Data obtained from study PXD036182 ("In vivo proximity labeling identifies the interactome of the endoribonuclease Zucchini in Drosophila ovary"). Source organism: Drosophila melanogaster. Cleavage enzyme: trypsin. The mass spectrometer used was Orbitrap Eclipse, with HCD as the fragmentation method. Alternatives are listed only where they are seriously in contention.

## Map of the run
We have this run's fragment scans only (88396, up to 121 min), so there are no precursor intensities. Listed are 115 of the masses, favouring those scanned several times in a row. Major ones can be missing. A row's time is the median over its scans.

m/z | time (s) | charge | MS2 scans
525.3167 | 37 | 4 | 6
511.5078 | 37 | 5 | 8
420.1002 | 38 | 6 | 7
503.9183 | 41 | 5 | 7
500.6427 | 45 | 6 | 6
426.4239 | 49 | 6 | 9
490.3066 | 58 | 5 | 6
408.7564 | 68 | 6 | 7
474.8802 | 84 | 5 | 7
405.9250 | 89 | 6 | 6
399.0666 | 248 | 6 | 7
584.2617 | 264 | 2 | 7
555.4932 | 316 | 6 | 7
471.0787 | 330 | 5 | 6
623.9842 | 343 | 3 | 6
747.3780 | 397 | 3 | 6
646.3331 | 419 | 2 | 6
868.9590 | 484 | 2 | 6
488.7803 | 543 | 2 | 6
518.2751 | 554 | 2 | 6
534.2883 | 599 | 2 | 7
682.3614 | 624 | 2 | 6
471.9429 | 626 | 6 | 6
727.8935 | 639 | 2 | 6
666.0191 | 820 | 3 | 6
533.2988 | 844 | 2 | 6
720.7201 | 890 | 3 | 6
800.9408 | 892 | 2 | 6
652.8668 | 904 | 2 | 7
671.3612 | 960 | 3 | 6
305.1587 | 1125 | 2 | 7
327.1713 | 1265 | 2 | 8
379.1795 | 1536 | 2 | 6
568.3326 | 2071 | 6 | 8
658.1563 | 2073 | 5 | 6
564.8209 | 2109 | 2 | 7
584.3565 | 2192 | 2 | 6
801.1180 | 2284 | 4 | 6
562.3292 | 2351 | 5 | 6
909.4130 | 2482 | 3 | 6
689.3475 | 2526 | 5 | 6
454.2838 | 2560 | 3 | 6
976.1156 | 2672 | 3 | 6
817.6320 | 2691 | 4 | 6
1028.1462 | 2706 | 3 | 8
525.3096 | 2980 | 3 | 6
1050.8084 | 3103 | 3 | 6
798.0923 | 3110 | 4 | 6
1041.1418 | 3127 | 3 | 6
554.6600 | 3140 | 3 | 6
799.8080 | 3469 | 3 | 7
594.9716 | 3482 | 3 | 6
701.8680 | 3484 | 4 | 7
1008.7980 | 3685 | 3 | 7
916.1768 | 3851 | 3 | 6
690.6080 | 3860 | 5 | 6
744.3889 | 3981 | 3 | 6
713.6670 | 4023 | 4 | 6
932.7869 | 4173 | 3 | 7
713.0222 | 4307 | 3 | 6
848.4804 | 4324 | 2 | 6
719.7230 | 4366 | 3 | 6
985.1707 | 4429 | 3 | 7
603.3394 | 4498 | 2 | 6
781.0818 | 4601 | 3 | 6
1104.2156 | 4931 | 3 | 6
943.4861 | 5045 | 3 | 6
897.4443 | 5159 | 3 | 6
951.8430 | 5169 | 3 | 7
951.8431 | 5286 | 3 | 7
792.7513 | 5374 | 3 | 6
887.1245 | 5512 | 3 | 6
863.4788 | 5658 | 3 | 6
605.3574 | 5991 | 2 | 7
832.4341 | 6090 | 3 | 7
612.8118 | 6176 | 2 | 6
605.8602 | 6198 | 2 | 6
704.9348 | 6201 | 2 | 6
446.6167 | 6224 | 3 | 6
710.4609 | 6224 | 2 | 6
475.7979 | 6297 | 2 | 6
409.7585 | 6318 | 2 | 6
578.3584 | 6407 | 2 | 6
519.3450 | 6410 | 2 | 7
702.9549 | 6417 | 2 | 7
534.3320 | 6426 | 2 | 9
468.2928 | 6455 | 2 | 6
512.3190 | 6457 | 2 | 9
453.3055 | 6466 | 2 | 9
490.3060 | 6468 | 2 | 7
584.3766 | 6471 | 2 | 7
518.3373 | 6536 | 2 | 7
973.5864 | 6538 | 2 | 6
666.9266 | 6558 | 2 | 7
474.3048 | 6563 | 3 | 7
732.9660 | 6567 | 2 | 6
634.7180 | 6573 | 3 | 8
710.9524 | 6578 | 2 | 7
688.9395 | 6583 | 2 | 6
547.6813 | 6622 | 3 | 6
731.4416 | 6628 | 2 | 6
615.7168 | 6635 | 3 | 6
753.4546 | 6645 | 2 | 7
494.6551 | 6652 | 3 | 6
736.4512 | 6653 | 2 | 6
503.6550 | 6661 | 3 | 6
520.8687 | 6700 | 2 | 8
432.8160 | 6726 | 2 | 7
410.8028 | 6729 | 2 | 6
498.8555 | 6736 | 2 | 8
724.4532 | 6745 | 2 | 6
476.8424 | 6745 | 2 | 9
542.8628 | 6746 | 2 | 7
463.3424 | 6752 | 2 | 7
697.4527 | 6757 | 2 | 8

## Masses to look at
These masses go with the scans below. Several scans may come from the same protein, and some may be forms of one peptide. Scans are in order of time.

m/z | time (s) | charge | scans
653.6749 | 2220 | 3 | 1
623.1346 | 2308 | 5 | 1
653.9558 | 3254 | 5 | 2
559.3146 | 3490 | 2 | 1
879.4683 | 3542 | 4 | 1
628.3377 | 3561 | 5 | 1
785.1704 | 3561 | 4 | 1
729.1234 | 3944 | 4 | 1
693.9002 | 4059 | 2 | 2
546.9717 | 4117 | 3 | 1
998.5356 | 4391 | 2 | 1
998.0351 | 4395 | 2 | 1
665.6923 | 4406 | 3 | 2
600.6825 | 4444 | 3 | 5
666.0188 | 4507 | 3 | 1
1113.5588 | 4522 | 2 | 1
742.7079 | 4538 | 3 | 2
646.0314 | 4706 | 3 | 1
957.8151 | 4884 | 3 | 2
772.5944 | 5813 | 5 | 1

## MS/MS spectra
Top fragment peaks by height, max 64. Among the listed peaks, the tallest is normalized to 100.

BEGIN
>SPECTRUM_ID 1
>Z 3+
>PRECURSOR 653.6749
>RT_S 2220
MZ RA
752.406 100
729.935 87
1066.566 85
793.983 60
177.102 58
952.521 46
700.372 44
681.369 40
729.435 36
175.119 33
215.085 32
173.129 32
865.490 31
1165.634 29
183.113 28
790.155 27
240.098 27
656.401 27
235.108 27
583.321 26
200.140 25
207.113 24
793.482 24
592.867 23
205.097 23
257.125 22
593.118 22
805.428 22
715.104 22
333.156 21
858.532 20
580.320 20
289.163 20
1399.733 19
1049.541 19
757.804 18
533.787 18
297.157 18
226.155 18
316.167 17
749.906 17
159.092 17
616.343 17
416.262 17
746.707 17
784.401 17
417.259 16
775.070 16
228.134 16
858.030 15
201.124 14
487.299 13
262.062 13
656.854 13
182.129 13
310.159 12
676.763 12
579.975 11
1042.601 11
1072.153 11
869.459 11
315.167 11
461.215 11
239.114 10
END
Interpretation: GFQQVSFVNSIATYKGGR (confidence 99%)
Peaks accounted for: 175.119 is y(1); 289.163 is y(3); 417.259 is y(4); 580.320 is y(5); 681.369 is y(6); 752.406 is y(7); 865.490 is y(8); 952.521 is y(9); 1066.566 is y(10); 533.787 is y(10) 2+; 1165.634 is y(11); 583.321 is y(11) 2+; 656.854 is y(12) 2+; 1399.733 is y(13); 700.372 is y(13) 2+; 749.906 is y(14) 2+; 205.097 is b(2); 333.156 is b(3); 461.215 is b(4); 1049.541 is y(10)-NH3; 805.428 is y(15)-NH3 2+; 869.459 is y(16)-NH3 2+; 177.102 is a(2); 173.129 is int SI-CO; 183.113 is int SI-H2O; 200.140 is int QV-CO; 201.124 is int SI; 207.113 is int SF-CO; 228.134 is int QV; 235.108 is int SF; 257.125 is int QQ; 297.157 is int QVS-H2O; 315.167 is int QVS

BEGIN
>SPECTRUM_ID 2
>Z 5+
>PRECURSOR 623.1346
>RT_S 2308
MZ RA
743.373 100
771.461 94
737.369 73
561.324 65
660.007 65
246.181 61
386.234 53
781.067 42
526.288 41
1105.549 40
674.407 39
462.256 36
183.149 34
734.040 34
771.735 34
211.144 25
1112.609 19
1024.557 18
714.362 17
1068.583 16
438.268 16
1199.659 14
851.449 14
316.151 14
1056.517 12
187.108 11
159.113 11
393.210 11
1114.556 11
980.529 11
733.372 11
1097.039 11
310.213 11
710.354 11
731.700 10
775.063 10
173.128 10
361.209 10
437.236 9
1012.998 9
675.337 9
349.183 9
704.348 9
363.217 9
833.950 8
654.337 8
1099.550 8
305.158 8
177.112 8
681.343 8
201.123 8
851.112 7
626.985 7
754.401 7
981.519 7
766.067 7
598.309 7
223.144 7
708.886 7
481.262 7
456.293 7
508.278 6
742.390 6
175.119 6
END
Interpretation: VSSFMTHGYRTRRLAVDYSIPLVTDVK (confidence 90%)
Peaks accounted for: 246.181 is y(2); 361.209 is y(3); 462.256 is y(4); 561.324 is y(5); 674.407 is y(6); 771.461 is y(7); 386.234 is y(7) 2+; 187.108 is b(2); 660.007 is b(17) 3+; 714.362 is b(18) 3+; 1114.556 is b(19) 2+; 743.373 is b(19) 3+; 781.067 is b(20) 3+; 851.112 is b(22) 3+; 1105.549 is b(19)-H2O 2+; 159.113 is a(2); 173.128 is int SI-CO; 183.149 is int IP-CO; 201.123 is int SI; 211.144 is int IP; 310.213 is int PLV; 316.151 is int VTD; 526.288 is int PLVTD; 851.449 is b(22) 3+ M+1

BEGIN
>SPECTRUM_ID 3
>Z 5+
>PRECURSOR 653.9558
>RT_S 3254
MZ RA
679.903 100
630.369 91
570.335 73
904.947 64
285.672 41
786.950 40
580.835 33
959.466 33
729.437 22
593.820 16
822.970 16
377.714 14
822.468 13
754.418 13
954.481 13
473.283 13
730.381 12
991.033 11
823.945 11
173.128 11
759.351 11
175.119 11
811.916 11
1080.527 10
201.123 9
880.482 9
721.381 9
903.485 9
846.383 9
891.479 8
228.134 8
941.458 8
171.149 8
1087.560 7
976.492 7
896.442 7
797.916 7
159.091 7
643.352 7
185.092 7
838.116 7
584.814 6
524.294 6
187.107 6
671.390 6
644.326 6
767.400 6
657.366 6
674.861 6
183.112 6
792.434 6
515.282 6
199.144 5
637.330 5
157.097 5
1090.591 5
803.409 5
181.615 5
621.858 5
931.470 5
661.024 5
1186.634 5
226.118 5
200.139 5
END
Interpretation: KGESLEDSIKVVSSYADVVVLRHPSPGAVAR (confidence 99%)
Peaks accounted for: 175.119 is y(1); 473.283 is y(5); 570.335 is y(6); 285.672 is y(6) 2+; 657.366 is y(7); 754.418 is y(8); 377.714 is y(8) 2+; 891.479 is y(9); 524.294 is y(10) 2+; 580.835 is y(11) 2+; 630.369 is y(12) 2+; 679.903 is y(13) 2+; 729.437 is y(14) 2+; 786.950 is y(15) 2+; 822.468 is y(16) 2+; 991.033 is y(19) 2+; 661.024 is y(19) 3+; 515.282 is b(5); 644.326 is b(6); 759.351 is b(7); 846.383 is b(8); 959.466 is b(9); 1087.560 is b(10); 1186.634 is b(11); 593.820 is b(11) 2+; 643.352 is b(12) 2+; 730.381 is b(14) 2+; 811.916 is b(15) 2+; 904.947 is b(17) 2+; 954.481 is b(18) 2+; 792.434 is b(22) 3+; 838.116 is b(23) 3+; 621.858 is y(12)-NH3 2+; 671.390 is y(13)-NH3 2+; 941.458 is b(9)-H2O; 584.814 is b(11)-H2O 2+; 721.381 is b(14)-H2O 2+; 803.409 is b(15)-NH3 2+; 896.442 is b(17)-NH3 2+; 931.470 is a(9); 157.097 is int PS-CO; 171.149 is int VV-CO; 173.128 is int SL-CO; 183.112 is int SL-H2O; 185.092 is int PS; 187.107 is int VS; 199.144 is int VV; 201.123 is int SL; 226.118 is int PGA; 228.134 is int GAV; 822.970 is y(16) 2+ M+1

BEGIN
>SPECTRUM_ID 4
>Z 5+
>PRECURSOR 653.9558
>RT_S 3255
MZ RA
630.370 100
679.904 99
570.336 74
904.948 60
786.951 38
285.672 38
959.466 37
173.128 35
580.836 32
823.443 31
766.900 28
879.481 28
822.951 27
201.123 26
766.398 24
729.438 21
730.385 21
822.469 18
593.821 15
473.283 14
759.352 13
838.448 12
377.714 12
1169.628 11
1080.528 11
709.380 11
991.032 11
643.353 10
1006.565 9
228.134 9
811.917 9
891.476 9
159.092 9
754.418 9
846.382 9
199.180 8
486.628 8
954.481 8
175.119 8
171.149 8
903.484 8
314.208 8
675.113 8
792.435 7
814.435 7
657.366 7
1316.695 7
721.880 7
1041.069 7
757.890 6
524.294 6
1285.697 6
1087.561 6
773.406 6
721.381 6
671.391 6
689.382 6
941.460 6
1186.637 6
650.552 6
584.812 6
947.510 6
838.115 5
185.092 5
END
The same precursor as scan 3 and at about the same time. Shared peaks include scan 3's y(10) 2+, y(11) 2+, y(12) 2+, y(13) 2+, y(14) 2+, y(15) 2+, y(16) 2+ and y(19) 2+.
Interpretation: KGESLEDSIKVVSSYADVVVLRHPSPGAVAR (confidence 99%)
Peaks accounted for: 175.119 is y(1); 473.283 is y(5); 570.336 is y(6); 285.672 is y(6) 2+; 657.366 is y(7); 754.418 is y(8); 377.714 is y(8) 2+; 891.476 is y(9); 524.294 is y(10) 2+; 580.836 is y(11) 2+; 630.370 is y(12) 2+; 679.904 is y(13) 2+; 729.438 is y(14) 2+; 486.628 is y(14) 3+; 786.951 is y(15) 2+; 822.469 is y(16) 2+; 947.510 is y(18) 2+; 991.032 is y(19) 2+; 759.352 is b(7); 846.382 is b(8); 959.466 is b(9); 1087.561 is b(10); 1186.637 is b(11); 593.821 is b(11) 2+; 1285.697 is b(12); 643.353 is b(12) 2+; 730.385 is b(14) 2+; 811.917 is b(15) 2+; 904.948 is b(17) 2+; 954.481 is b(18) 2+; 792.435 is b(22) 3+; 838.115 is b(23) 3+; 671.391 is y(13)-NH3 2+; 941.460 is b(9)-H2O; 584.812 is b(11)-H2O 2+; 721.381 is b(14)-H2O 2+; 650.552 is precursor-NH3 5+; 173.128 is int SL-CO; 185.092 is int PS; 201.123 is int SL; 228.134 is int GAV; 721.880 is b(14)-H2O 2+ M+1; 838.448 is b(23) 3+ M+1

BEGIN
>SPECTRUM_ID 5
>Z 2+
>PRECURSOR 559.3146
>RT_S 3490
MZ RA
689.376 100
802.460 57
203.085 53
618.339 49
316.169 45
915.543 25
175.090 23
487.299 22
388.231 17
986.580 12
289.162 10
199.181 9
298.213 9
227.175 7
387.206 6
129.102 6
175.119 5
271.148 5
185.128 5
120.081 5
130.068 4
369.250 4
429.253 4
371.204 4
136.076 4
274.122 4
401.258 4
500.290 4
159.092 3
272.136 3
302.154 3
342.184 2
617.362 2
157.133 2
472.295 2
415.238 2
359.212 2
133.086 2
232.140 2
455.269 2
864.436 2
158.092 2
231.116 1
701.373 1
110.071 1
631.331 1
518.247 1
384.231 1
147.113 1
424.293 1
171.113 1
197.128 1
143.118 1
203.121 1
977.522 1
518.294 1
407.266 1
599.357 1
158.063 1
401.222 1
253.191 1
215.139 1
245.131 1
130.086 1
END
Interpretation: MALLAMVVGGR (confidence 99%)
Peaks accounted for: 175.119 is y(1); 232.140 is y(2); 289.162 is y(3); 388.231 is y(4); 487.299 is y(5); 618.339 is y(6); 689.376 is y(7); 802.460 is y(8); 915.543 is y(9); 986.580 is y(10); 203.085 is b(2); 316.169 is b(3); 429.253 is b(4); 500.290 is b(5); 631.331 is b(6); 158.092 is y(1)-NH3; 272.136 is y(3)-NH3; 371.204 is y(4)-NH3; 175.090 is a(2); 401.258 is a(4); 472.295 is a(5); 157.133 is int AL-CO; 185.128 is int AL; 199.181 is int LL-CO; 203.121 is int MV-CO; 227.175 is int LL; 231.116 is int MV; 298.213 is int ALL; 302.154 is int AMV; 369.250 is int ALLA; 387.206 is int MVVG; 401.222 is int AMVV; 415.238 is int LAMV

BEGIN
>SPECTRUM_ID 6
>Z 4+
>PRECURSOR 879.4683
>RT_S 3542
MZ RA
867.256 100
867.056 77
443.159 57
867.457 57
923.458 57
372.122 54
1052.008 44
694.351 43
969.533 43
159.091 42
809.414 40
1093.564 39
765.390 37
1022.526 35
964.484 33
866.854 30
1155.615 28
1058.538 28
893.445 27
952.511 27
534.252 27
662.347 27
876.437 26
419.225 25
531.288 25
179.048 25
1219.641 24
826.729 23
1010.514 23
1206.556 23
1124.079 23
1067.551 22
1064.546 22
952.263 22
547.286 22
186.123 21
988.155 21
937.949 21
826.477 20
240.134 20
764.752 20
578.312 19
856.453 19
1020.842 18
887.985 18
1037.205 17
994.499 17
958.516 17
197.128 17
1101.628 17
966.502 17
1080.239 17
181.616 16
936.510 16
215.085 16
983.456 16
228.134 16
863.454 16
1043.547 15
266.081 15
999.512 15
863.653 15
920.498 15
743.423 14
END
Interpretation: GPGAGSKTSLLWINLENSARLGGSALAQAYAQQGK (confidence 90%)
Peaks accounted for: 531.288 is y(5); 694.351 is y(6); 765.390 is y(7); 893.445 is y(8); 964.484 is y(9); 1010.514 is y(20) 2+; 1124.079 is y(22) 2+; 856.453 is b(10); 969.533 is b(11); 1155.615 is b(12); 578.312 is b(12) 2+; 1219.641 is b(25) 2+; 186.123 is y(2)-H2O; 1058.538 is y(21)-NH3 2+; 952.511 is b(11)-NH3; 228.134 is int LGG; 159.091 is imm. W

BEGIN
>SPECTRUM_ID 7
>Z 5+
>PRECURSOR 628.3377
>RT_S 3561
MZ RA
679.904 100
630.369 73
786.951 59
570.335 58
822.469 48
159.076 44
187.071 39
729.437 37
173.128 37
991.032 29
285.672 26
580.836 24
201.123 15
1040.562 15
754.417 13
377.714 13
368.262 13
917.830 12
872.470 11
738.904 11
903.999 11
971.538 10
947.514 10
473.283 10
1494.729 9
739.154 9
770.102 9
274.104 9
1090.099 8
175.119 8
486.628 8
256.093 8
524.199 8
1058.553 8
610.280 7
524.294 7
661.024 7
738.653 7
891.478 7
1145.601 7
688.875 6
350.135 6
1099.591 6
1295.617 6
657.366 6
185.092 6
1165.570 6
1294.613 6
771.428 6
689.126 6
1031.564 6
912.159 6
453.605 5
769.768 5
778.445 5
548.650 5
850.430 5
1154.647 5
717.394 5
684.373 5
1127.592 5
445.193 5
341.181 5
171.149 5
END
Against scan 3, the neutral mass is about 128.09 Da lighter. The peaks in common include that scan's y(11) 2+, y(12) 2+, y(13) 2+, y(14) 2+, y(15) 2+, y(16) 2+, y(19) 2+ and y(19) 3+.
Interpretation: GESLEDSIKVVSSYADVVVLRHPSPGAVAR (confidence 99%)
Peaks accounted for: 175.119 is y(1); 473.283 is y(5); 570.335 is y(6); 285.672 is y(6) 2+; 657.366 is y(7); 754.417 is y(8); 377.714 is y(8) 2+; 891.478 is y(9); 524.294 is y(10) 2+; 580.836 is y(11) 2+; 630.369 is y(12) 2+; 679.904 is y(13) 2+; 453.605 is y(13) 3+; 729.437 is y(14) 2+; 486.628 is y(14) 3+; 786.951 is y(15) 2+; 822.469 is y(16) 2+; 548.650 is y(16) 3+; 903.999 is y(17) 2+; 947.514 is y(18) 2+; 991.032 is y(19) 2+; 661.024 is y(19) 3+; 1040.562 is y(20) 2+; 1090.099 is y(21) 2+; 769.768 is y(22) 3+; 917.830 is y(26) 3+; 187.071 is b(2); 274.104 is b(3); 1494.729 is b(14); 778.445 is y(15)-NH3 2+; 1031.564 is y(20)-H2O 2+; 256.093 is b(3)-H2O; 159.076 is a(2); 173.128 is int SL-CO; 185.092 is int PS; 201.123 is int SL; 350.135 is int YAD; 445.193 is int SLED; 770.102 is y(22) 3+ M+1

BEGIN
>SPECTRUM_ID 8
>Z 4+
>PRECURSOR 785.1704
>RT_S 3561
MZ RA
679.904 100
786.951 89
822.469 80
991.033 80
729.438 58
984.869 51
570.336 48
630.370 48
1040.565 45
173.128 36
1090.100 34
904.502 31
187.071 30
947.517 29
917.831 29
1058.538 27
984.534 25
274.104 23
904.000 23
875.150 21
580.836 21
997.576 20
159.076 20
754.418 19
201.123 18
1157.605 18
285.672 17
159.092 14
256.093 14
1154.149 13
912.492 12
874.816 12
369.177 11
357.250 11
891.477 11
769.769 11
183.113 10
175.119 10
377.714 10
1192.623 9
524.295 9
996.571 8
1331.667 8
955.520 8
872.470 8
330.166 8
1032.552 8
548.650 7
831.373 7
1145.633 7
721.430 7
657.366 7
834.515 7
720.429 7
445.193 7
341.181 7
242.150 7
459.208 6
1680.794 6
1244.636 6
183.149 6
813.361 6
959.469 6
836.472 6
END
Same neutral mass as scan 7, in a different charge state and at about the same time. Shared peaks include scan 7's y(16) 3+, y(17) 2+, y(18) 2+, y(19) 2+, y(20) 2+, y(21) 2+, y(22) 3+ and y(26) 3+.
Interpretation: GESLEDSIKVVSSYADVVVLRHPSPGAVAR (confidence 99%)
Peaks accounted for: 175.119 is y(1); 570.336 is y(6); 285.672 is y(6) 2+; 657.366 is y(7); 754.418 is y(8); 377.714 is y(8) 2+; 891.477 is y(9); 524.295 is y(10) 2+; 580.836 is y(11) 2+; 630.370 is y(12) 2+; 679.904 is y(13) 2+; 729.438 is y(14) 2+; 786.951 is y(15) 2+; 822.469 is y(16) 2+; 548.650 is y(16) 3+; 904.000 is y(17) 2+; 947.517 is y(18) 2+; 991.033 is y(19) 2+; 1040.565 is y(20) 2+; 1090.100 is y(21) 2+; 1154.149 is y(22) 2+; 769.769 is y(22) 3+; 836.472 is y(24) 3+; 874.816 is y(25) 3+; 917.831 is y(26) 3+; 955.520 is y(27) 3+; 984.534 is y(28) 3+; 187.071 is b(2); 274.104 is b(3); 831.373 is b(8); 959.469 is b(9); 1058.538 is b(10); 1157.605 is b(11); 1244.636 is b(12); 1331.667 is b(13); 1680.794 is b(16); 1192.623 is b(22) 2+; 720.429 is y(14)-H2O 2+; 1145.633 is y(22)-NH3 2+; 256.093 is b(3)-H2O; 369.177 is b(4)-H2O; 813.361 is b(8)-H2O; 159.076 is a(2); 173.128 is int SL-CO; 183.113 is int SL-H2O; 201.123 is int SL; 242.150 is int AVA; 330.166 is int ESL; 445.193 is int SLED; 459.208 is int ESLE; 875.150 is y(25) 3+ M+1; 904.502 is y(17) 2+ M+1; 984.869 is y(28) 3+ M+1

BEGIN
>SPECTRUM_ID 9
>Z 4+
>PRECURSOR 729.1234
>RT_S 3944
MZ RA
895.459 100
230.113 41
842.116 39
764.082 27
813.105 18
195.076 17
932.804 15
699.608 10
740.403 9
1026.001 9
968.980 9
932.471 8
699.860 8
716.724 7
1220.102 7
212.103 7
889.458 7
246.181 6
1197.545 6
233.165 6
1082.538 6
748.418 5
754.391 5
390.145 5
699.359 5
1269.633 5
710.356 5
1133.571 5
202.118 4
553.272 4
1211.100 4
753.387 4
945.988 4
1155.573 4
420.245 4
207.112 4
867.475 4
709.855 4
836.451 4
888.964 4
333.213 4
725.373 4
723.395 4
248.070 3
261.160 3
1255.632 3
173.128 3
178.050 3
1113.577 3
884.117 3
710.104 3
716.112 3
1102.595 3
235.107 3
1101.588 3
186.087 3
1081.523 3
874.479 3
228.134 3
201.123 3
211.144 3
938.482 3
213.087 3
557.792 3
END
Interpretation: TQC[+57.0215]SFAAAMLRLGGRVISMDNITSSVK (confidence 90%)
Peaks accounted for: 246.181 is y(2); 333.213 is y(3); 420.245 is y(4); 748.418 is y(7); 1081.523 is y(10); 716.724 is y(20) 3+; 740.403 is y(21) 3+; 764.082 is y(22) 3+; 813.105 is y(23) 3+; 842.116 is y(24) 3+; 895.459 is y(25) 3+; 230.113 is b(2); 390.145 is b(3); 1101.588 is y(21)-NH3 2+; 212.103 is b(2)-H2O; 213.087 is b(2)-NH3; 202.118 is a(2); 173.128 is int IS-CO; 201.123 is int IS; 207.112 is int SF-CO; 228.134 is int NI; 235.107 is int SF; 248.070 is int C[+57.0215]S

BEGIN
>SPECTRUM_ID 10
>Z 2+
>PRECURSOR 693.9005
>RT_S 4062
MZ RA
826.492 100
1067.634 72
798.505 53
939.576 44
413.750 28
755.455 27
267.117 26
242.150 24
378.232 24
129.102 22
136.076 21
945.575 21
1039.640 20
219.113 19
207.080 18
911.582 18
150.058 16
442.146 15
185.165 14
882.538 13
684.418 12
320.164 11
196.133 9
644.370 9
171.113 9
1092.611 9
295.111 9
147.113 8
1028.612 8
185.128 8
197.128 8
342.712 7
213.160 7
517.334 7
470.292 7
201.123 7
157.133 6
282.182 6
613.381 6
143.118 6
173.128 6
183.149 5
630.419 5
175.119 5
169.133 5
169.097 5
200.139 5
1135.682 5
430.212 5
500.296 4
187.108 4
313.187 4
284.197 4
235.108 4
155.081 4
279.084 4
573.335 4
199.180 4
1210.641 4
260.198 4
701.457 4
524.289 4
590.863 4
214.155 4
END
Interpretation: RPFVIAAALQLGM (confidence 99%)
Peaks accounted for: 150.058 is y(1); 207.080 is y(2); 320.164 is y(3); 500.296 is b(4); 613.381 is b(5); 684.418 is b(6); 342.712 is b(6) 2+; 755.455 is b(7); 378.232 is b(7) 2+; 826.492 is b(8); 413.750 is b(8) 2+; 939.576 is b(9); 470.292 is b(9) 2+; 1067.634 is b(10); 590.863 is b(11) 2+; 430.212 is y(4)-H2O; 911.582 is a(9); 1039.640 is a(10); 143.118 is int LG-CO; 157.133 is int IA-CO; 171.113 is int LG; 185.128 is int IA; 185.165 is int VI-CO; 213.160 is int VI; 214.155 is int LQ-CO; 242.150 is int LQ; 284.197 is int VIA; 313.187 is int ALQ

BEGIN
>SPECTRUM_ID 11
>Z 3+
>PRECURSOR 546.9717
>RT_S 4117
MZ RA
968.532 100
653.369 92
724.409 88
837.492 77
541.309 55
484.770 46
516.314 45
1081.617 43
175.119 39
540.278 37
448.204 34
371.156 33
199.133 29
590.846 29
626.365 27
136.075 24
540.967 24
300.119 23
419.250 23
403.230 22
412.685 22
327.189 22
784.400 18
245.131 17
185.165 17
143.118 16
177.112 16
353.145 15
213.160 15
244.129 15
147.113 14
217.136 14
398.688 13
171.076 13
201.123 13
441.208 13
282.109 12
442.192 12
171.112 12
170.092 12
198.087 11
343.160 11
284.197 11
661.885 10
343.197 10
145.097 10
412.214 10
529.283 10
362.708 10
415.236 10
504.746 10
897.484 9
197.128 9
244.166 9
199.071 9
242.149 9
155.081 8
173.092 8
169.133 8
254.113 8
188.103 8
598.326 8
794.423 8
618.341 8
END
Interpretation: QSTAAVIMLAHLLDR (confidence 99%)
Peaks accounted for: 175.119 is y(1); 403.230 is y(3); 516.314 is y(4); 653.369 is y(5); 327.189 is y(5) 2+; 724.409 is y(6); 362.708 is y(6) 2+; 837.492 is y(7); 419.250 is y(7) 2+; 968.532 is y(8); 484.770 is y(8) 2+; 1081.617 is y(9); 541.309 is y(9) 2+; 590.846 is y(10) 2+; 626.365 is y(11) 2+; 661.885 is y(12) 2+; 198.087 is b(2)-H2O; 199.071 is b(2)-NH3; 300.119 is b(3)-NH3; 371.156 is b(4)-NH3; 441.208 is b(5)-H2O; 442.192 is b(5)-NH3; 540.278 is b(6)-H2O; 784.400 is b(8)-H2O; 897.484 is b(9)-H2O; 188.103 is a(2); 540.967 is precursor-H2O 3+; 143.118 is int AV-CO; 145.097 is int TA-CO; 155.081 is int TA-H2O; 171.112 is int AV; 173.092 is int TA; 185.165 is int VI-CO; 213.160 is int VI; 217.136 is int IM-CO; 242.149 is int AAV; 244.129 is int TAA; 245.131 is int IM; 284.197 is int AVI; 343.197 is int TAAV; 415.236 is int AVIM

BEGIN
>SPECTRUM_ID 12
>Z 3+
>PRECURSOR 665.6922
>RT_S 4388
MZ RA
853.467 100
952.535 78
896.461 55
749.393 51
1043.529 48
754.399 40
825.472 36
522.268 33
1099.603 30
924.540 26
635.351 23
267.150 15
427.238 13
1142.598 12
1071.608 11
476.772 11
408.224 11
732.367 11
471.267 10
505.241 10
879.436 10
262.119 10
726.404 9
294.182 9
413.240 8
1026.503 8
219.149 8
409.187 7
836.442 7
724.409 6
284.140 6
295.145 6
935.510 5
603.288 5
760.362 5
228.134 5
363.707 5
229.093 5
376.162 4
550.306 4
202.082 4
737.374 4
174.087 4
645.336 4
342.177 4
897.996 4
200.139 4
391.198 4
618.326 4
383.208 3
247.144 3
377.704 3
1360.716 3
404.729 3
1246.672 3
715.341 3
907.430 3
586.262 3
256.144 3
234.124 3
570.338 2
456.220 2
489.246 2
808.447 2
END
Interpretation: NSLRPWVVFFNINNFK (confidence 99%)
Peaks accounted for: 294.182 is y(2); 408.224 is y(3); 522.268 is y(4); 635.351 is y(5); 749.393 is y(6); 896.461 is y(7); 1043.529 is y(8); 1142.598 is y(9); 202.082 is b(2); 471.267 is b(4); 754.399 is b(6); 377.704 is b(6) 2+; 853.467 is b(7); 427.238 is b(7) 2+; 952.535 is b(8); 476.772 is b(8) 2+; 1099.603 is b(9); 550.306 is b(9) 2+; 1246.672 is b(10); 1360.716 is b(11); 391.198 is y(3)-NH3; 505.241 is y(4)-NH3; 618.326 is y(5)-NH3; 732.367 is y(6)-NH3; 879.436 is y(7)-NH3; 1026.503 is y(8)-NH3; 737.374 is b(6)-NH3; 836.442 is b(7)-NH3; 935.510 is b(8)-NH3; 174.087 is a(2); 726.404 is a(6); 825.472 is a(7); 924.540 is a(8); 1071.608 is a(9); 200.139 is int NI-CO; 219.149 is int VF-CO; 228.134 is int NI; 229.093 is int NN; 234.124 is int FN-CO; 247.144 is int VF; 256.144 is int PW-CO; 262.119 is int FN; 267.150 is int FF-CO; 284.140 is int PW; 295.145 is int FF; 342.177 is int NIN; 376.162 is int NNF; 383.208 is int PWV; 409.187 is int FFN; 456.220 is int NINN; 489.246 is int FNIN

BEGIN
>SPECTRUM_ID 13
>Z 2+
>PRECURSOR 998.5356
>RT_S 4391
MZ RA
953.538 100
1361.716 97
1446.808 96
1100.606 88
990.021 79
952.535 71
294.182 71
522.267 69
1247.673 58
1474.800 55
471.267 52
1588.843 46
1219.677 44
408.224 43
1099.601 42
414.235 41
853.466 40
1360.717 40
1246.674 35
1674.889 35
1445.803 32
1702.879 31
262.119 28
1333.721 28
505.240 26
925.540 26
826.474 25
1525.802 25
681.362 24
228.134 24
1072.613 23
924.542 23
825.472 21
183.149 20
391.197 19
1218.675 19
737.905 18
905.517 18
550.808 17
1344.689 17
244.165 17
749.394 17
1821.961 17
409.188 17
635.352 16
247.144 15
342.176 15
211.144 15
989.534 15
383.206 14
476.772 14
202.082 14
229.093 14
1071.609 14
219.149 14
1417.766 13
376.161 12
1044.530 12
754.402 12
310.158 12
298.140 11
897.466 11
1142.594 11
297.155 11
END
Interpretation: NSLRPWVVFFNINNFK selected as M+1 (confidence 99%)
Peaks accounted for: 294.182 is y(2); 408.224 is y(3); 522.267 is y(4); 635.352 is y(5); 749.394 is y(6); 1142.594 is y(9); 202.082 is b(2); 471.267 is b(4); 754.402 is b(6); 853.466 is b(7); 952.535 is b(8); 476.772 is b(8) 2+; 1099.601 is b(9); 1246.674 is b(10); 1360.717 is b(11); 391.197 is y(3)-NH3; 505.240 is y(4)-NH3; 297.155 is b(3)-H2O; 298.140 is b(3)-NH3; 825.472 is a(7); 924.542 is a(8); 1071.609 is a(9); 1218.675 is a(10); 342.176 is int NIN; 376.161 is int NNF; 383.206 is int PWV; 409.188 is int FFN; 826.474 is a(7) M+1; 925.540 is a(8) M+1; 953.538 is b(8) M+1; 1072.613 is a(9) M+1; 1100.606 is b(9) M+1; 1219.677 is a(10) M+1; 1247.673 is b(10) M+1; 1361.716 is b(11) M+1

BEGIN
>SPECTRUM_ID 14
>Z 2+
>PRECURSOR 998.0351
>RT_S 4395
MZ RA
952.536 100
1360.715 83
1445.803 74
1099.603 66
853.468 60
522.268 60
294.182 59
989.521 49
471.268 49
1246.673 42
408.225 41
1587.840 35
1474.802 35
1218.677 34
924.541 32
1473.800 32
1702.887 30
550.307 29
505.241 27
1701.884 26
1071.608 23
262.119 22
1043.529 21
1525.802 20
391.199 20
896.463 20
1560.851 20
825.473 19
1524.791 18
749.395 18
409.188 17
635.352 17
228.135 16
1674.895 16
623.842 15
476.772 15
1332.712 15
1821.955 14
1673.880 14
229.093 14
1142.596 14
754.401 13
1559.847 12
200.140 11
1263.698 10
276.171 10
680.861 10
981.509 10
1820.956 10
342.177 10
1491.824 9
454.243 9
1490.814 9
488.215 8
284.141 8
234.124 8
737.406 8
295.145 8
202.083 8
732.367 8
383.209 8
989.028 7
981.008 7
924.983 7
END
The same neutral mass as scan 12, in a different charge state and at about the same time. Recurring here: scan 12's y(2), y(3), y(4), y(5), y(6), y(7), y(8) and y(9).
Interpretation: NSLRPWVVFFNINNFK (confidence 99%)
Peaks accounted for: 294.182 is y(2); 408.225 is y(3); 522.268 is y(4); 635.352 is y(5); 749.395 is y(6); 896.463 is y(7); 1043.529 is y(8); 1142.596 is y(9); 1524.791 is y(12); 202.083 is b(2); 471.268 is b(4); 754.401 is b(6); 853.468 is b(7); 952.536 is b(8); 476.772 is b(8) 2+; 1099.603 is b(9); 550.307 is b(9) 2+; 1246.673 is b(10); 623.842 is b(10) 2+; 1360.715 is b(11); 680.861 is b(11) 2+; 1473.800 is b(12); 737.406 is b(12) 2+; 1587.840 is b(13); 1701.884 is b(14); 924.983 is b(15) 2+; 276.171 is y(2)-H2O; 391.199 is y(3)-NH3; 505.241 is y(4)-NH3; 732.367 is y(6)-NH3; 454.243 is b(4)-NH3; 825.473 is a(7); 924.541 is a(8); 1071.608 is a(9); 1218.677 is a(10); 1445.803 is a(12); 1559.847 is a(13); 989.028 is precursor-H2O 2+; 989.521 is precursor-NH3 2+; 200.140 is int NI-CO; 228.135 is int NI; 229.093 is int NN; 234.124 is int FN-CO; 262.119 is int FN; 284.141 is int PW; 295.145 is int FF; 342.177 is int NIN; 383.209 is int PWV; 409.188 is int FFN; 1474.802 is b(12) M+1; 1525.802 is y(12) M+1; 1560.851 is a(13) M+1; 1702.887 is b(14) M+1

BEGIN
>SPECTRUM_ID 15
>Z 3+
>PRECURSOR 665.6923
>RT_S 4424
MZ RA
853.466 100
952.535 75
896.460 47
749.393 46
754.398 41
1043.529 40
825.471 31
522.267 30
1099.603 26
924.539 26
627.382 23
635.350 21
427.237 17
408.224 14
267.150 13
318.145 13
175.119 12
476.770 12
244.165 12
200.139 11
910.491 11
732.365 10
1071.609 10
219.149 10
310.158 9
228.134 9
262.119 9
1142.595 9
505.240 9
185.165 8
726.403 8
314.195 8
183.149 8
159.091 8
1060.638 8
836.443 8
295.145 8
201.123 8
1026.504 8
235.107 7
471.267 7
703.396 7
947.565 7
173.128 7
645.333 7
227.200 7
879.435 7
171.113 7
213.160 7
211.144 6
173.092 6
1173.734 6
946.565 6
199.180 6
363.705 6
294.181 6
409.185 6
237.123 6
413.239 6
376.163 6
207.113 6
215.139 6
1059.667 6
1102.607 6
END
The same precursor as scan 12. The peaks in common include scan 12's y(2), y(3), y(4), y(5), y(6), y(7), y(8) and y(9).
Interpretation: NSLRPWVVFFNINNFK (confidence 99%)
Peaks accounted for: 294.181 is y(2); 408.224 is y(3); 522.267 is y(4); 635.350 is y(5); 749.393 is y(6); 896.460 is y(7); 1043.529 is y(8); 1142.595 is y(9); 471.267 is b(4); 754.398 is b(6); 853.466 is b(7); 427.237 is b(7) 2+; 952.535 is b(8); 476.770 is b(8) 2+; 1099.603 is b(9); 505.240 is y(4)-NH3; 732.365 is y(6)-NH3; 879.435 is y(7)-NH3; 1026.504 is y(8)-NH3; 836.443 is b(7)-NH3; 726.403 is a(6); 825.471 is a(7); 924.539 is a(8); 1071.609 is a(9); 173.128 is int SL-CO; 200.139 is int NI-CO; 201.123 is int SL; 228.134 is int NI; 262.119 is int FN; 267.150 is int FF-CO; 295.145 is int FF; 376.163 is int NNF; 409.185 is int FFN; 159.091 is imm. W

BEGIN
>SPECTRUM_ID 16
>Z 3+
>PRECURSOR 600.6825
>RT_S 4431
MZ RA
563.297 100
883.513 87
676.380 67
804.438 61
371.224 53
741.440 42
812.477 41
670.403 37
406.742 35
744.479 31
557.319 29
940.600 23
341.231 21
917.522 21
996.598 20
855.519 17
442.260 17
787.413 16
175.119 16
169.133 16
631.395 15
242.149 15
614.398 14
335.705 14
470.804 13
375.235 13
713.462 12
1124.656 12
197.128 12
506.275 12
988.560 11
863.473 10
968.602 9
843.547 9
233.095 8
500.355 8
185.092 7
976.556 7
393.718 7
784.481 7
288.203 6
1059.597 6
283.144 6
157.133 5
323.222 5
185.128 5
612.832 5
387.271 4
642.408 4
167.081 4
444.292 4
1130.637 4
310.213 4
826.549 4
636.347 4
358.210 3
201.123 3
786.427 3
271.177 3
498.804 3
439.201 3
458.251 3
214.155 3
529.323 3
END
Interpretation: [+57.0215]-RPFVIAAALQLGMSLR (confidence 60%)
Peaks accounted for: 175.119 is y(1); 288.203 is y(2); 375.235 is y(3); 506.275 is y(4); 563.297 is y(5); 676.380 is y(6); 804.438 is y(7); 917.522 is y(8); 988.560 is y(9); 1059.597 is y(10); 1130.637 is y(11); 458.251 is b(3); 557.319 is b(4); 670.403 is b(5); 335.705 is b(5) 2+; 741.440 is b(6); 371.224 is b(6) 2+; 812.477 is b(7); 406.742 is b(7) 2+; 883.513 is b(8); 442.260 is b(8) 2+; 996.598 is b(9); 498.804 is b(9) 2+; 1124.656 is b(10); 271.177 is y(2)-NH3; 358.210 is y(3)-NH3; 786.427 is y(7)-H2O; 787.413 is y(7)-NH3; 393.718 is y(7)-H2O 2+; 529.323 is a(4); 642.408 is a(5); 784.481 is a(7); 855.519 is a(8); 968.602 is a(9); 157.133 is int IA-CO; 185.128 is int IA; 201.123 is int SL; 214.155 is int LQ-CO; 242.149 is int LQ

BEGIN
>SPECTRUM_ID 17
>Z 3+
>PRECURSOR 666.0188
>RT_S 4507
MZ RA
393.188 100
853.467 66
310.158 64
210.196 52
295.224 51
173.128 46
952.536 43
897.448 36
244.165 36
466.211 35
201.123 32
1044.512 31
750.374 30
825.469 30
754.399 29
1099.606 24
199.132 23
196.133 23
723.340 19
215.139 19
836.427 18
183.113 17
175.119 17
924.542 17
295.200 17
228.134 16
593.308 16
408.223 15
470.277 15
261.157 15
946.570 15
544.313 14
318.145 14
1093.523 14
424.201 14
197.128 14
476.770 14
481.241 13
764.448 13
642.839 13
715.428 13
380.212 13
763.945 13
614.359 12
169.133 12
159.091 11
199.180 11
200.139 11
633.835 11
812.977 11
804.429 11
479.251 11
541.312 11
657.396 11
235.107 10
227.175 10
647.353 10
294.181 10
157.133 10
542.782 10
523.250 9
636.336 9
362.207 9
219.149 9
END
Compared with scan 14, the neutral mass is about 0.98 Da heavier. The peaks in common include that scan's b(6), b(7), b(8), b(8) 2+, b(9), y(2) and y(3). Moved by the same mass: that scan's y(4) to 523.250, y(5) to 636.336, y(6) to 750.374, y(7) to 897.448, y(8) to 1044.512.
Interpretation: NSLRPWVVFFNIN[+0.9840]NFK (confidence 95%)
Peaks accounted for: 294.181 is y(2); 408.223 is y(3); 523.250 is y(4); 636.336 is y(5); 750.374 is y(6); 897.448 is y(7); 1044.512 is y(8); 754.399 is b(6); 853.467 is b(7); 952.536 is b(8); 476.770 is b(8) 2+; 1099.606 is b(9); 310.158 is y(5)-NH3 2+; 825.469 is a(7); 924.542 is a(8); 159.091 is imm. W

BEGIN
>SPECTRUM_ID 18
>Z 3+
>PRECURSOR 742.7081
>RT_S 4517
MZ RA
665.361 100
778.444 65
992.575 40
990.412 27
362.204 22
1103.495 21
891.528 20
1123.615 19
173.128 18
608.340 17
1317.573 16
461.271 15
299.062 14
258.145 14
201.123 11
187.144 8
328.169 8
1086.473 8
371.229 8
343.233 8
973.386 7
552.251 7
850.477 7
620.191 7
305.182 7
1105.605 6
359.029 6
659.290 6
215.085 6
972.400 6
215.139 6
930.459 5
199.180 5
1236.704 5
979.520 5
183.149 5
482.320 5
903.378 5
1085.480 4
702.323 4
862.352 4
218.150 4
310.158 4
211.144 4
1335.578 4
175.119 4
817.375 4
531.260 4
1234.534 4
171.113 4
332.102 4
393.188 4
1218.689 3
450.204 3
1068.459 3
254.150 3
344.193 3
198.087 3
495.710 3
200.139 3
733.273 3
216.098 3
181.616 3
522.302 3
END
Interpretation: SLGIC[+57.0215]NGC[+57.0215]QLMTLIGFVGSAK (confidence 99%)
Peaks accounted for: 218.150 is y(2); 305.182 is y(3); 362.204 is y(4); 461.271 is y(5); 608.340 is y(6); 665.361 is y(7); 778.444 is y(8); 891.528 is y(9); 992.575 is y(10); 1123.615 is y(11); 1236.704 is y(12); 201.123 is b(2); 258.145 is b(3); 371.229 is b(4); 531.260 is b(5); 702.323 is b(7); 862.352 is b(8); 990.412 is b(9); 1103.495 is b(10); 1234.534 is b(11); 1335.578 is b(12); 200.139 is y(2)-H2O; 344.193 is y(4)-H2O; 1105.605 is y(11)-H2O; 1218.689 is y(12)-H2O; 972.400 is b(9)-H2O; 973.386 is b(9)-NH3; 1085.480 is b(10)-H2O; 1086.473 is b(10)-NH3; 1317.573 is b(12)-H2O; 173.128 is a(2); 343.233 is a(4); 171.113 is int LG; 187.144 is int TL-CO; 198.087 is int GSA-H2O; 215.139 is int TL; 216.098 is int GSA; 332.102 is int C[+57.0215]NG

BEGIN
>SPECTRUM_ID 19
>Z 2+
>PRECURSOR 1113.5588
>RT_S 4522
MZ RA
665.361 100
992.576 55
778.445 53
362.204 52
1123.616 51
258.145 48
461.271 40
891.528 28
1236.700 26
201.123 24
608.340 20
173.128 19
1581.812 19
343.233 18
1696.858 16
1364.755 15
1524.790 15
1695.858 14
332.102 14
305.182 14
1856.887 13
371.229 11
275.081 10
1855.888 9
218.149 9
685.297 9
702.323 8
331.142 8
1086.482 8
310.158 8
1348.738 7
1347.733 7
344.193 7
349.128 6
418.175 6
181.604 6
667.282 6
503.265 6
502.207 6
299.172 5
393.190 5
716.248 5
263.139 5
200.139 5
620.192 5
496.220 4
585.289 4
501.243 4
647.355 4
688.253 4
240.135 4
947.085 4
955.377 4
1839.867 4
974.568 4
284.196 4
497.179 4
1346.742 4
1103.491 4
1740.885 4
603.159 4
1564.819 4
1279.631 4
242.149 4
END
Same neutral mass as scan 18, in a different charge state and at about the same time. Recurring here: scan 18's y(5), y(6), y(7), y(8), y(9), y(10), y(11) and y(12).
Interpretation: SLGIC[+57.0215]NGC[+57.0215]QLMTLIGFVGSAK (confidence 99%)
Peaks accounted for: 218.149 is y(2); 305.182 is y(3); 362.204 is y(4); 461.271 is y(5); 608.340 is y(6); 665.361 is y(7); 778.445 is y(8); 891.528 is y(9); 992.576 is y(10); 1123.616 is y(11); 1236.700 is y(12); 1364.755 is y(13); 1524.790 is y(14); 1581.812 is y(15); 1695.858 is y(16); 1855.888 is y(17); 201.123 is b(2); 258.145 is b(3); 371.229 is b(4); 702.323 is b(7); 1103.491 is b(10); 200.139 is y(2)-H2O; 344.193 is y(4)-H2O; 647.355 is y(7)-H2O; 974.568 is y(10)-H2O; 1346.742 is y(13)-H2O; 1347.733 is y(13)-NH3; 240.135 is b(3)-H2O; 685.297 is b(7)-NH3; 173.128 is a(2); 343.233 is a(4); 242.149 is int QL; 275.081 is int C[+57.0215]N; 284.196 is int LGI; 331.142 is int GIC[+57.0215]; 332.102 is int C[+57.0215]NG; 1348.738 is y(13)-NH3 M+1; 1696.858 is y(16) M+1; 1856.887 is y(17) M+1

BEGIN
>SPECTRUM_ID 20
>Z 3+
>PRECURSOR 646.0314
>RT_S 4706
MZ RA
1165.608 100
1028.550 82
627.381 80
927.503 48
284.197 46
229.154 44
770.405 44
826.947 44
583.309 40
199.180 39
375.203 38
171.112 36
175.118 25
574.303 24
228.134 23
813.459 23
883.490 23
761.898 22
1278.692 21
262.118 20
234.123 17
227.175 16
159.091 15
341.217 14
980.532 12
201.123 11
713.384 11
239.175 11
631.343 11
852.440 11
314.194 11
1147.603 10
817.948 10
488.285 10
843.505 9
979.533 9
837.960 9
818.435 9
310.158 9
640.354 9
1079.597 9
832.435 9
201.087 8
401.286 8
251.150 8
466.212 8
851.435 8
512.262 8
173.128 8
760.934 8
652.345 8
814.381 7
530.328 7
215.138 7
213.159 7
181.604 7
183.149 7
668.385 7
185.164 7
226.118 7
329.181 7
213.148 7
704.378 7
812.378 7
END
Interpretation: GLLINFIHTNWPELLR (confidence 99%)
Peaks accounted for: 175.118 is y(1); 401.286 is y(3); 530.328 is y(4); 627.381 is y(5); 314.194 is y(5) 2+; 813.459 is y(6); 927.503 is y(7); 1028.550 is y(8); 1165.608 is y(9); 583.309 is y(9) 2+; 1278.692 is y(10); 713.384 is y(11) 2+; 770.405 is y(12) 2+; 826.947 is y(13) 2+; 883.490 is y(14) 2+; 171.112 is b(2); 284.197 is b(3); 1147.603 is y(9)-H2O; 574.303 is y(9)-H2O 2+; 631.343 is y(10)-NH3 2+; 704.378 is y(11)-H2O 2+; 761.898 is y(12)-NH3 2+; 817.948 is y(13)-H2O 2+; 818.435 is y(13)-NH3 2+; 640.354 is precursor-NH3 3+; 199.180 is int LL-CO; 227.175 is int LL; 228.134 is int IN; 234.123 is int NF-CO; 251.150 is int IH; 262.118 is int NF; 341.217 is int LIN; 375.203 is int INF; 488.285 is int LINF; 512.262 is int NFIH; 159.091 is imm. W

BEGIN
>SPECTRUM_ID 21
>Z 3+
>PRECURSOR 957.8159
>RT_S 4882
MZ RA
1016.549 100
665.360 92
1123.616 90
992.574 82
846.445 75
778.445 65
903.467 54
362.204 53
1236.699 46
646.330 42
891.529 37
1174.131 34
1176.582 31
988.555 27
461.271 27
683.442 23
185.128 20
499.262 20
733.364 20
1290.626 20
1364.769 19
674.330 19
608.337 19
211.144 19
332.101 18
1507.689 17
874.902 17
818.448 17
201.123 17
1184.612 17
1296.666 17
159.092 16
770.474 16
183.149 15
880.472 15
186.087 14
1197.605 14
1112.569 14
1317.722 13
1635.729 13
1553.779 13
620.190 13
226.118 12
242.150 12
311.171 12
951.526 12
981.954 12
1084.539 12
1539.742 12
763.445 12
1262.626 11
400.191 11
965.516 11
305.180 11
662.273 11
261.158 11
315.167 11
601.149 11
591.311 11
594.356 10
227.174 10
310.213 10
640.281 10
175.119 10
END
Against scan 19, this peptide measures about 645.32 Da heavier. Recurring here: that scan's y(6), y(7), y(8), y(9), y(10), y(11), y(12) and y(13). Moved by the same mass: that scan's b(2) to 846.445 (b(7) here), b(3) to 903.467 (b(8) here), b(4) to 1016.549 (b(9) here).
Interpretation: RQDVFSLGIC[+57.0215]NGC[+57.0215]QLMTLIGFVGSAK (confidence 99%)
Peaks accounted for: 305.180 is y(3); 362.204 is y(4); 461.271 is y(5); 608.337 is y(6); 665.360 is y(7); 778.445 is y(8); 891.529 is y(9); 992.574 is y(10); 1123.616 is y(11); 1236.699 is y(12); 1364.769 is y(13); 400.191 is b(3); 499.262 is b(4); 646.330 is b(5); 733.364 is b(6); 846.445 is b(7); 903.467 is b(8); 1016.549 is b(9); 1176.582 is b(10); 1290.626 is b(11); 674.330 is b(12) 2+; 1507.689 is b(13); 1635.729 is b(14); 874.902 is b(15) 2+; 201.123 is y(2)-NH3; 591.311 is y(6)-NH3; 981.954 is b(17)-H2O 2+; 818.448 is a(7); 988.555 is a(9); 1262.626 is a(11); 227.174 is int LI; 242.150 is int QL; 315.167 is int VGSA; 332.101 is int C[+57.0215]NG

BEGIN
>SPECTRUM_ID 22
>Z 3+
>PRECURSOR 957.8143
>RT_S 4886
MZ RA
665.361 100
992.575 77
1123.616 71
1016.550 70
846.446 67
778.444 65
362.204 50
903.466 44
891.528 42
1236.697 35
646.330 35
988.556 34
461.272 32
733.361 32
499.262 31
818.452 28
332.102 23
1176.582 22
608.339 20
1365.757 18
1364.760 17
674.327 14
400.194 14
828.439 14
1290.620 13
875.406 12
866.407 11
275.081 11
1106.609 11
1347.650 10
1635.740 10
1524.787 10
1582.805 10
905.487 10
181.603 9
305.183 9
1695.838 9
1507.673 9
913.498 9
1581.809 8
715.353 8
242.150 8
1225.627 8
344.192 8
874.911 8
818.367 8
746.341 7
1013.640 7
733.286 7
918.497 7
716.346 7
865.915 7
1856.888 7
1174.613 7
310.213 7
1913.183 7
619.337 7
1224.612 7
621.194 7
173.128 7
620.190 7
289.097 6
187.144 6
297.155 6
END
Same precursor as scan 21 and at about the same time. The peaks in common include scan 21's y(6), y(7), y(8), y(9), y(10), y(11), y(12) and y(13).
Interpretation: RQDVFSLGIC[+57.0215]NGC[+57.0215]QLMTLIGFVGSAK (confidence 99%)
Peaks accounted for: 305.183 is y(3); 362.204 is y(4); 181.603 is y(4) 2+; 461.272 is y(5); 608.339 is y(6); 665.361 is y(7); 778.444 is y(8); 891.528 is y(9); 992.575 is y(10); 1123.616 is y(11); 1236.697 is y(12); 1364.760 is y(13); 1524.787 is y(14); 1581.809 is y(15); 1695.838 is y(16); 400.194 is b(3); 499.262 is b(4); 646.330 is b(5); 733.361 is b(6); 846.446 is b(7); 903.466 is b(8); 1016.550 is b(9); 1176.582 is b(10); 1290.620 is b(11); 1347.650 is b(12); 674.327 is b(12) 2+; 1507.673 is b(13); 1635.740 is b(14); 818.367 is b(14) 2+; 874.911 is b(15) 2+; 344.192 is y(4)-H2O; 715.353 is b(6)-H2O; 828.439 is b(7)-H2O; 865.915 is b(15)-H2O 2+; 866.407 is b(15)-NH3 2+; 818.452 is a(7); 988.556 is a(9); 242.150 is int QL; 275.081 is int C[+57.0215]N; 289.097 is int C[+57.0215]Q; 332.102 is int C[+57.0215]NG; 875.406 is b(15) 2+ M+1; 1365.757 is y(13) M+1; 1582.805 is y(15) M+1

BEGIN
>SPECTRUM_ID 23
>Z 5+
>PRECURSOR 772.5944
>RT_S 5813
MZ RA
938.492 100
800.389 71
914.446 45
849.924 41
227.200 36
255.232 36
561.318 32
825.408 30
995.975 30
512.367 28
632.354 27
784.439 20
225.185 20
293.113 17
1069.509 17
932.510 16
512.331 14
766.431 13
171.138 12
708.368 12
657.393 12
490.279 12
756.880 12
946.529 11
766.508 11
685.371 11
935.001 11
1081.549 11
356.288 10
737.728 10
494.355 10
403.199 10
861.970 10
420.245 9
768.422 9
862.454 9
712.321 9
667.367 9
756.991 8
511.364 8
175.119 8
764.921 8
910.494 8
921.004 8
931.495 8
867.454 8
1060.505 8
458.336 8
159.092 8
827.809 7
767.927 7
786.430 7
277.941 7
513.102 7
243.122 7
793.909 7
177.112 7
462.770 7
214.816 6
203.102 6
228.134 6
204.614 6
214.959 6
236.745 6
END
Interpretation: DRPVDELLPGKIMASVFYEVSTRTQC[+57.0215]SFAAAMLR (confidence 90%)
Peaks accounted for: 175.119 is y(1); 490.279 is y(4); 561.318 is y(5); 632.354 is y(6); 756.880 is y(13) 2+; 800.389 is y(14) 2+; 849.924 is y(15) 2+; 914.446 is y(16) 2+; 995.975 is y(17) 2+; 1069.509 is y(18) 2+; 712.321 is b(6); 825.408 is b(7); 938.492 is b(8); 768.422 is b(14) 2+; 935.001 is b(17) 2+; 1060.505 is y(18)-H2O 2+; 910.494 is a(8); 293.113 is int YE; 403.199 is int IMAS; 667.367 is int PVDELL

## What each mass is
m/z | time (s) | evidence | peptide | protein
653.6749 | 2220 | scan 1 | GFQQVSFVNSIATYKGGR | Top2
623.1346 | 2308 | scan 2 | VSSFMTHGYRTRRLAVDYSIPLVTDVK | r
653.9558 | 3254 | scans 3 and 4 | KGESLEDSIKVVSSYADVVVLRHPSPGAVAR | r
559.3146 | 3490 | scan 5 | MALLAMVVGGR | r
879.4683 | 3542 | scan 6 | GPGAGSKTSLLWINLENSARLGGSALAQAYAQQGK | Pfas
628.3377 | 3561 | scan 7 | GESLEDSIKVVSSYADVVVLRHPSPGAVAR | r
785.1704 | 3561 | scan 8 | GESLEDSIKVVSSYADVVVLRHPSPGAVAR | r
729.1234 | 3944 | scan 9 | TQC[+57.0215]SFAAAMLRLGGRVISMDNITSSVK | r
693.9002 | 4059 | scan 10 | RPFVIAAALQLGM | r
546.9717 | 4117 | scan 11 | QSTAAVIMLAHLLDR | r
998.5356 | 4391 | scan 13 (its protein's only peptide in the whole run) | NSLRPWVVFFNINNFK selected as M+1 | PRA1 family protein (E6PBW4) (rests on one peptide)
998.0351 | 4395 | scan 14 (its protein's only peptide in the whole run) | NSLRPWVVFFNINNFK | PRA1 family protein (E6PBW4) (rests on one peptide)
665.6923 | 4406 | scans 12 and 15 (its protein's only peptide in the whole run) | NSLRPWVVFFNINNFK | PRA1 family protein (E6PBW4) (rests on one peptide)
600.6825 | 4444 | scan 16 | [+57.0215]-RPFVIAAALQLGMSLR (uncertain) | r, if the peptide is right
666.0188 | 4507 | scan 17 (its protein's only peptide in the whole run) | NSLRPWVVFFNIN[+0.9840]NFK | PRA1 family protein (E6PBW4) (rests on one peptide)
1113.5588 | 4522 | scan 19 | SLGIC[+57.0215]NGC[+57.0215]QLMTLIGFVGSAK | Pfas
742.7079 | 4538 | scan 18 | SLGIC[+57.0215]NGC[+57.0215]QLMTLIGFVGSAK | Pfas
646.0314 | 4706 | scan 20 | GLLINFIHTNWPELLR | Top2
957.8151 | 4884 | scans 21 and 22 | RQDVFSLGIC[+57.0215]NGC[+57.0215]QLMTLIGFVGSAK | Pfas
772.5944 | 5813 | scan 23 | DRPVDELLPGKIMASVFYEVSTRTQC[+57.0215]SFAAAMLR | r

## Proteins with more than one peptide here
- Scans 1 and 20: 2 peptides of DNA topoisomerase 2 (Top2, P15348). These scans cover residues 288-305 and 531-546 of its 1447 residues.
- Scans 2, 3, 4, 5, 7, 8, 9, 10, 11 and 23: 8 peptides of Multifunctional protein r (r, P05990). These scans cover residues 824-836, 1420-1446, 1609-1623, 1948-2028 and 2210-2220 of its 2224 residues. Scan 16 may belong here too.
- Scans 6, 18, 19, 21 and 22: 3 peptides of Phosphoribosylformylglycinamidine synthase (Pfas, P35421). These scans cover residues 852-886 and 1171-1196 of its 1354 residues.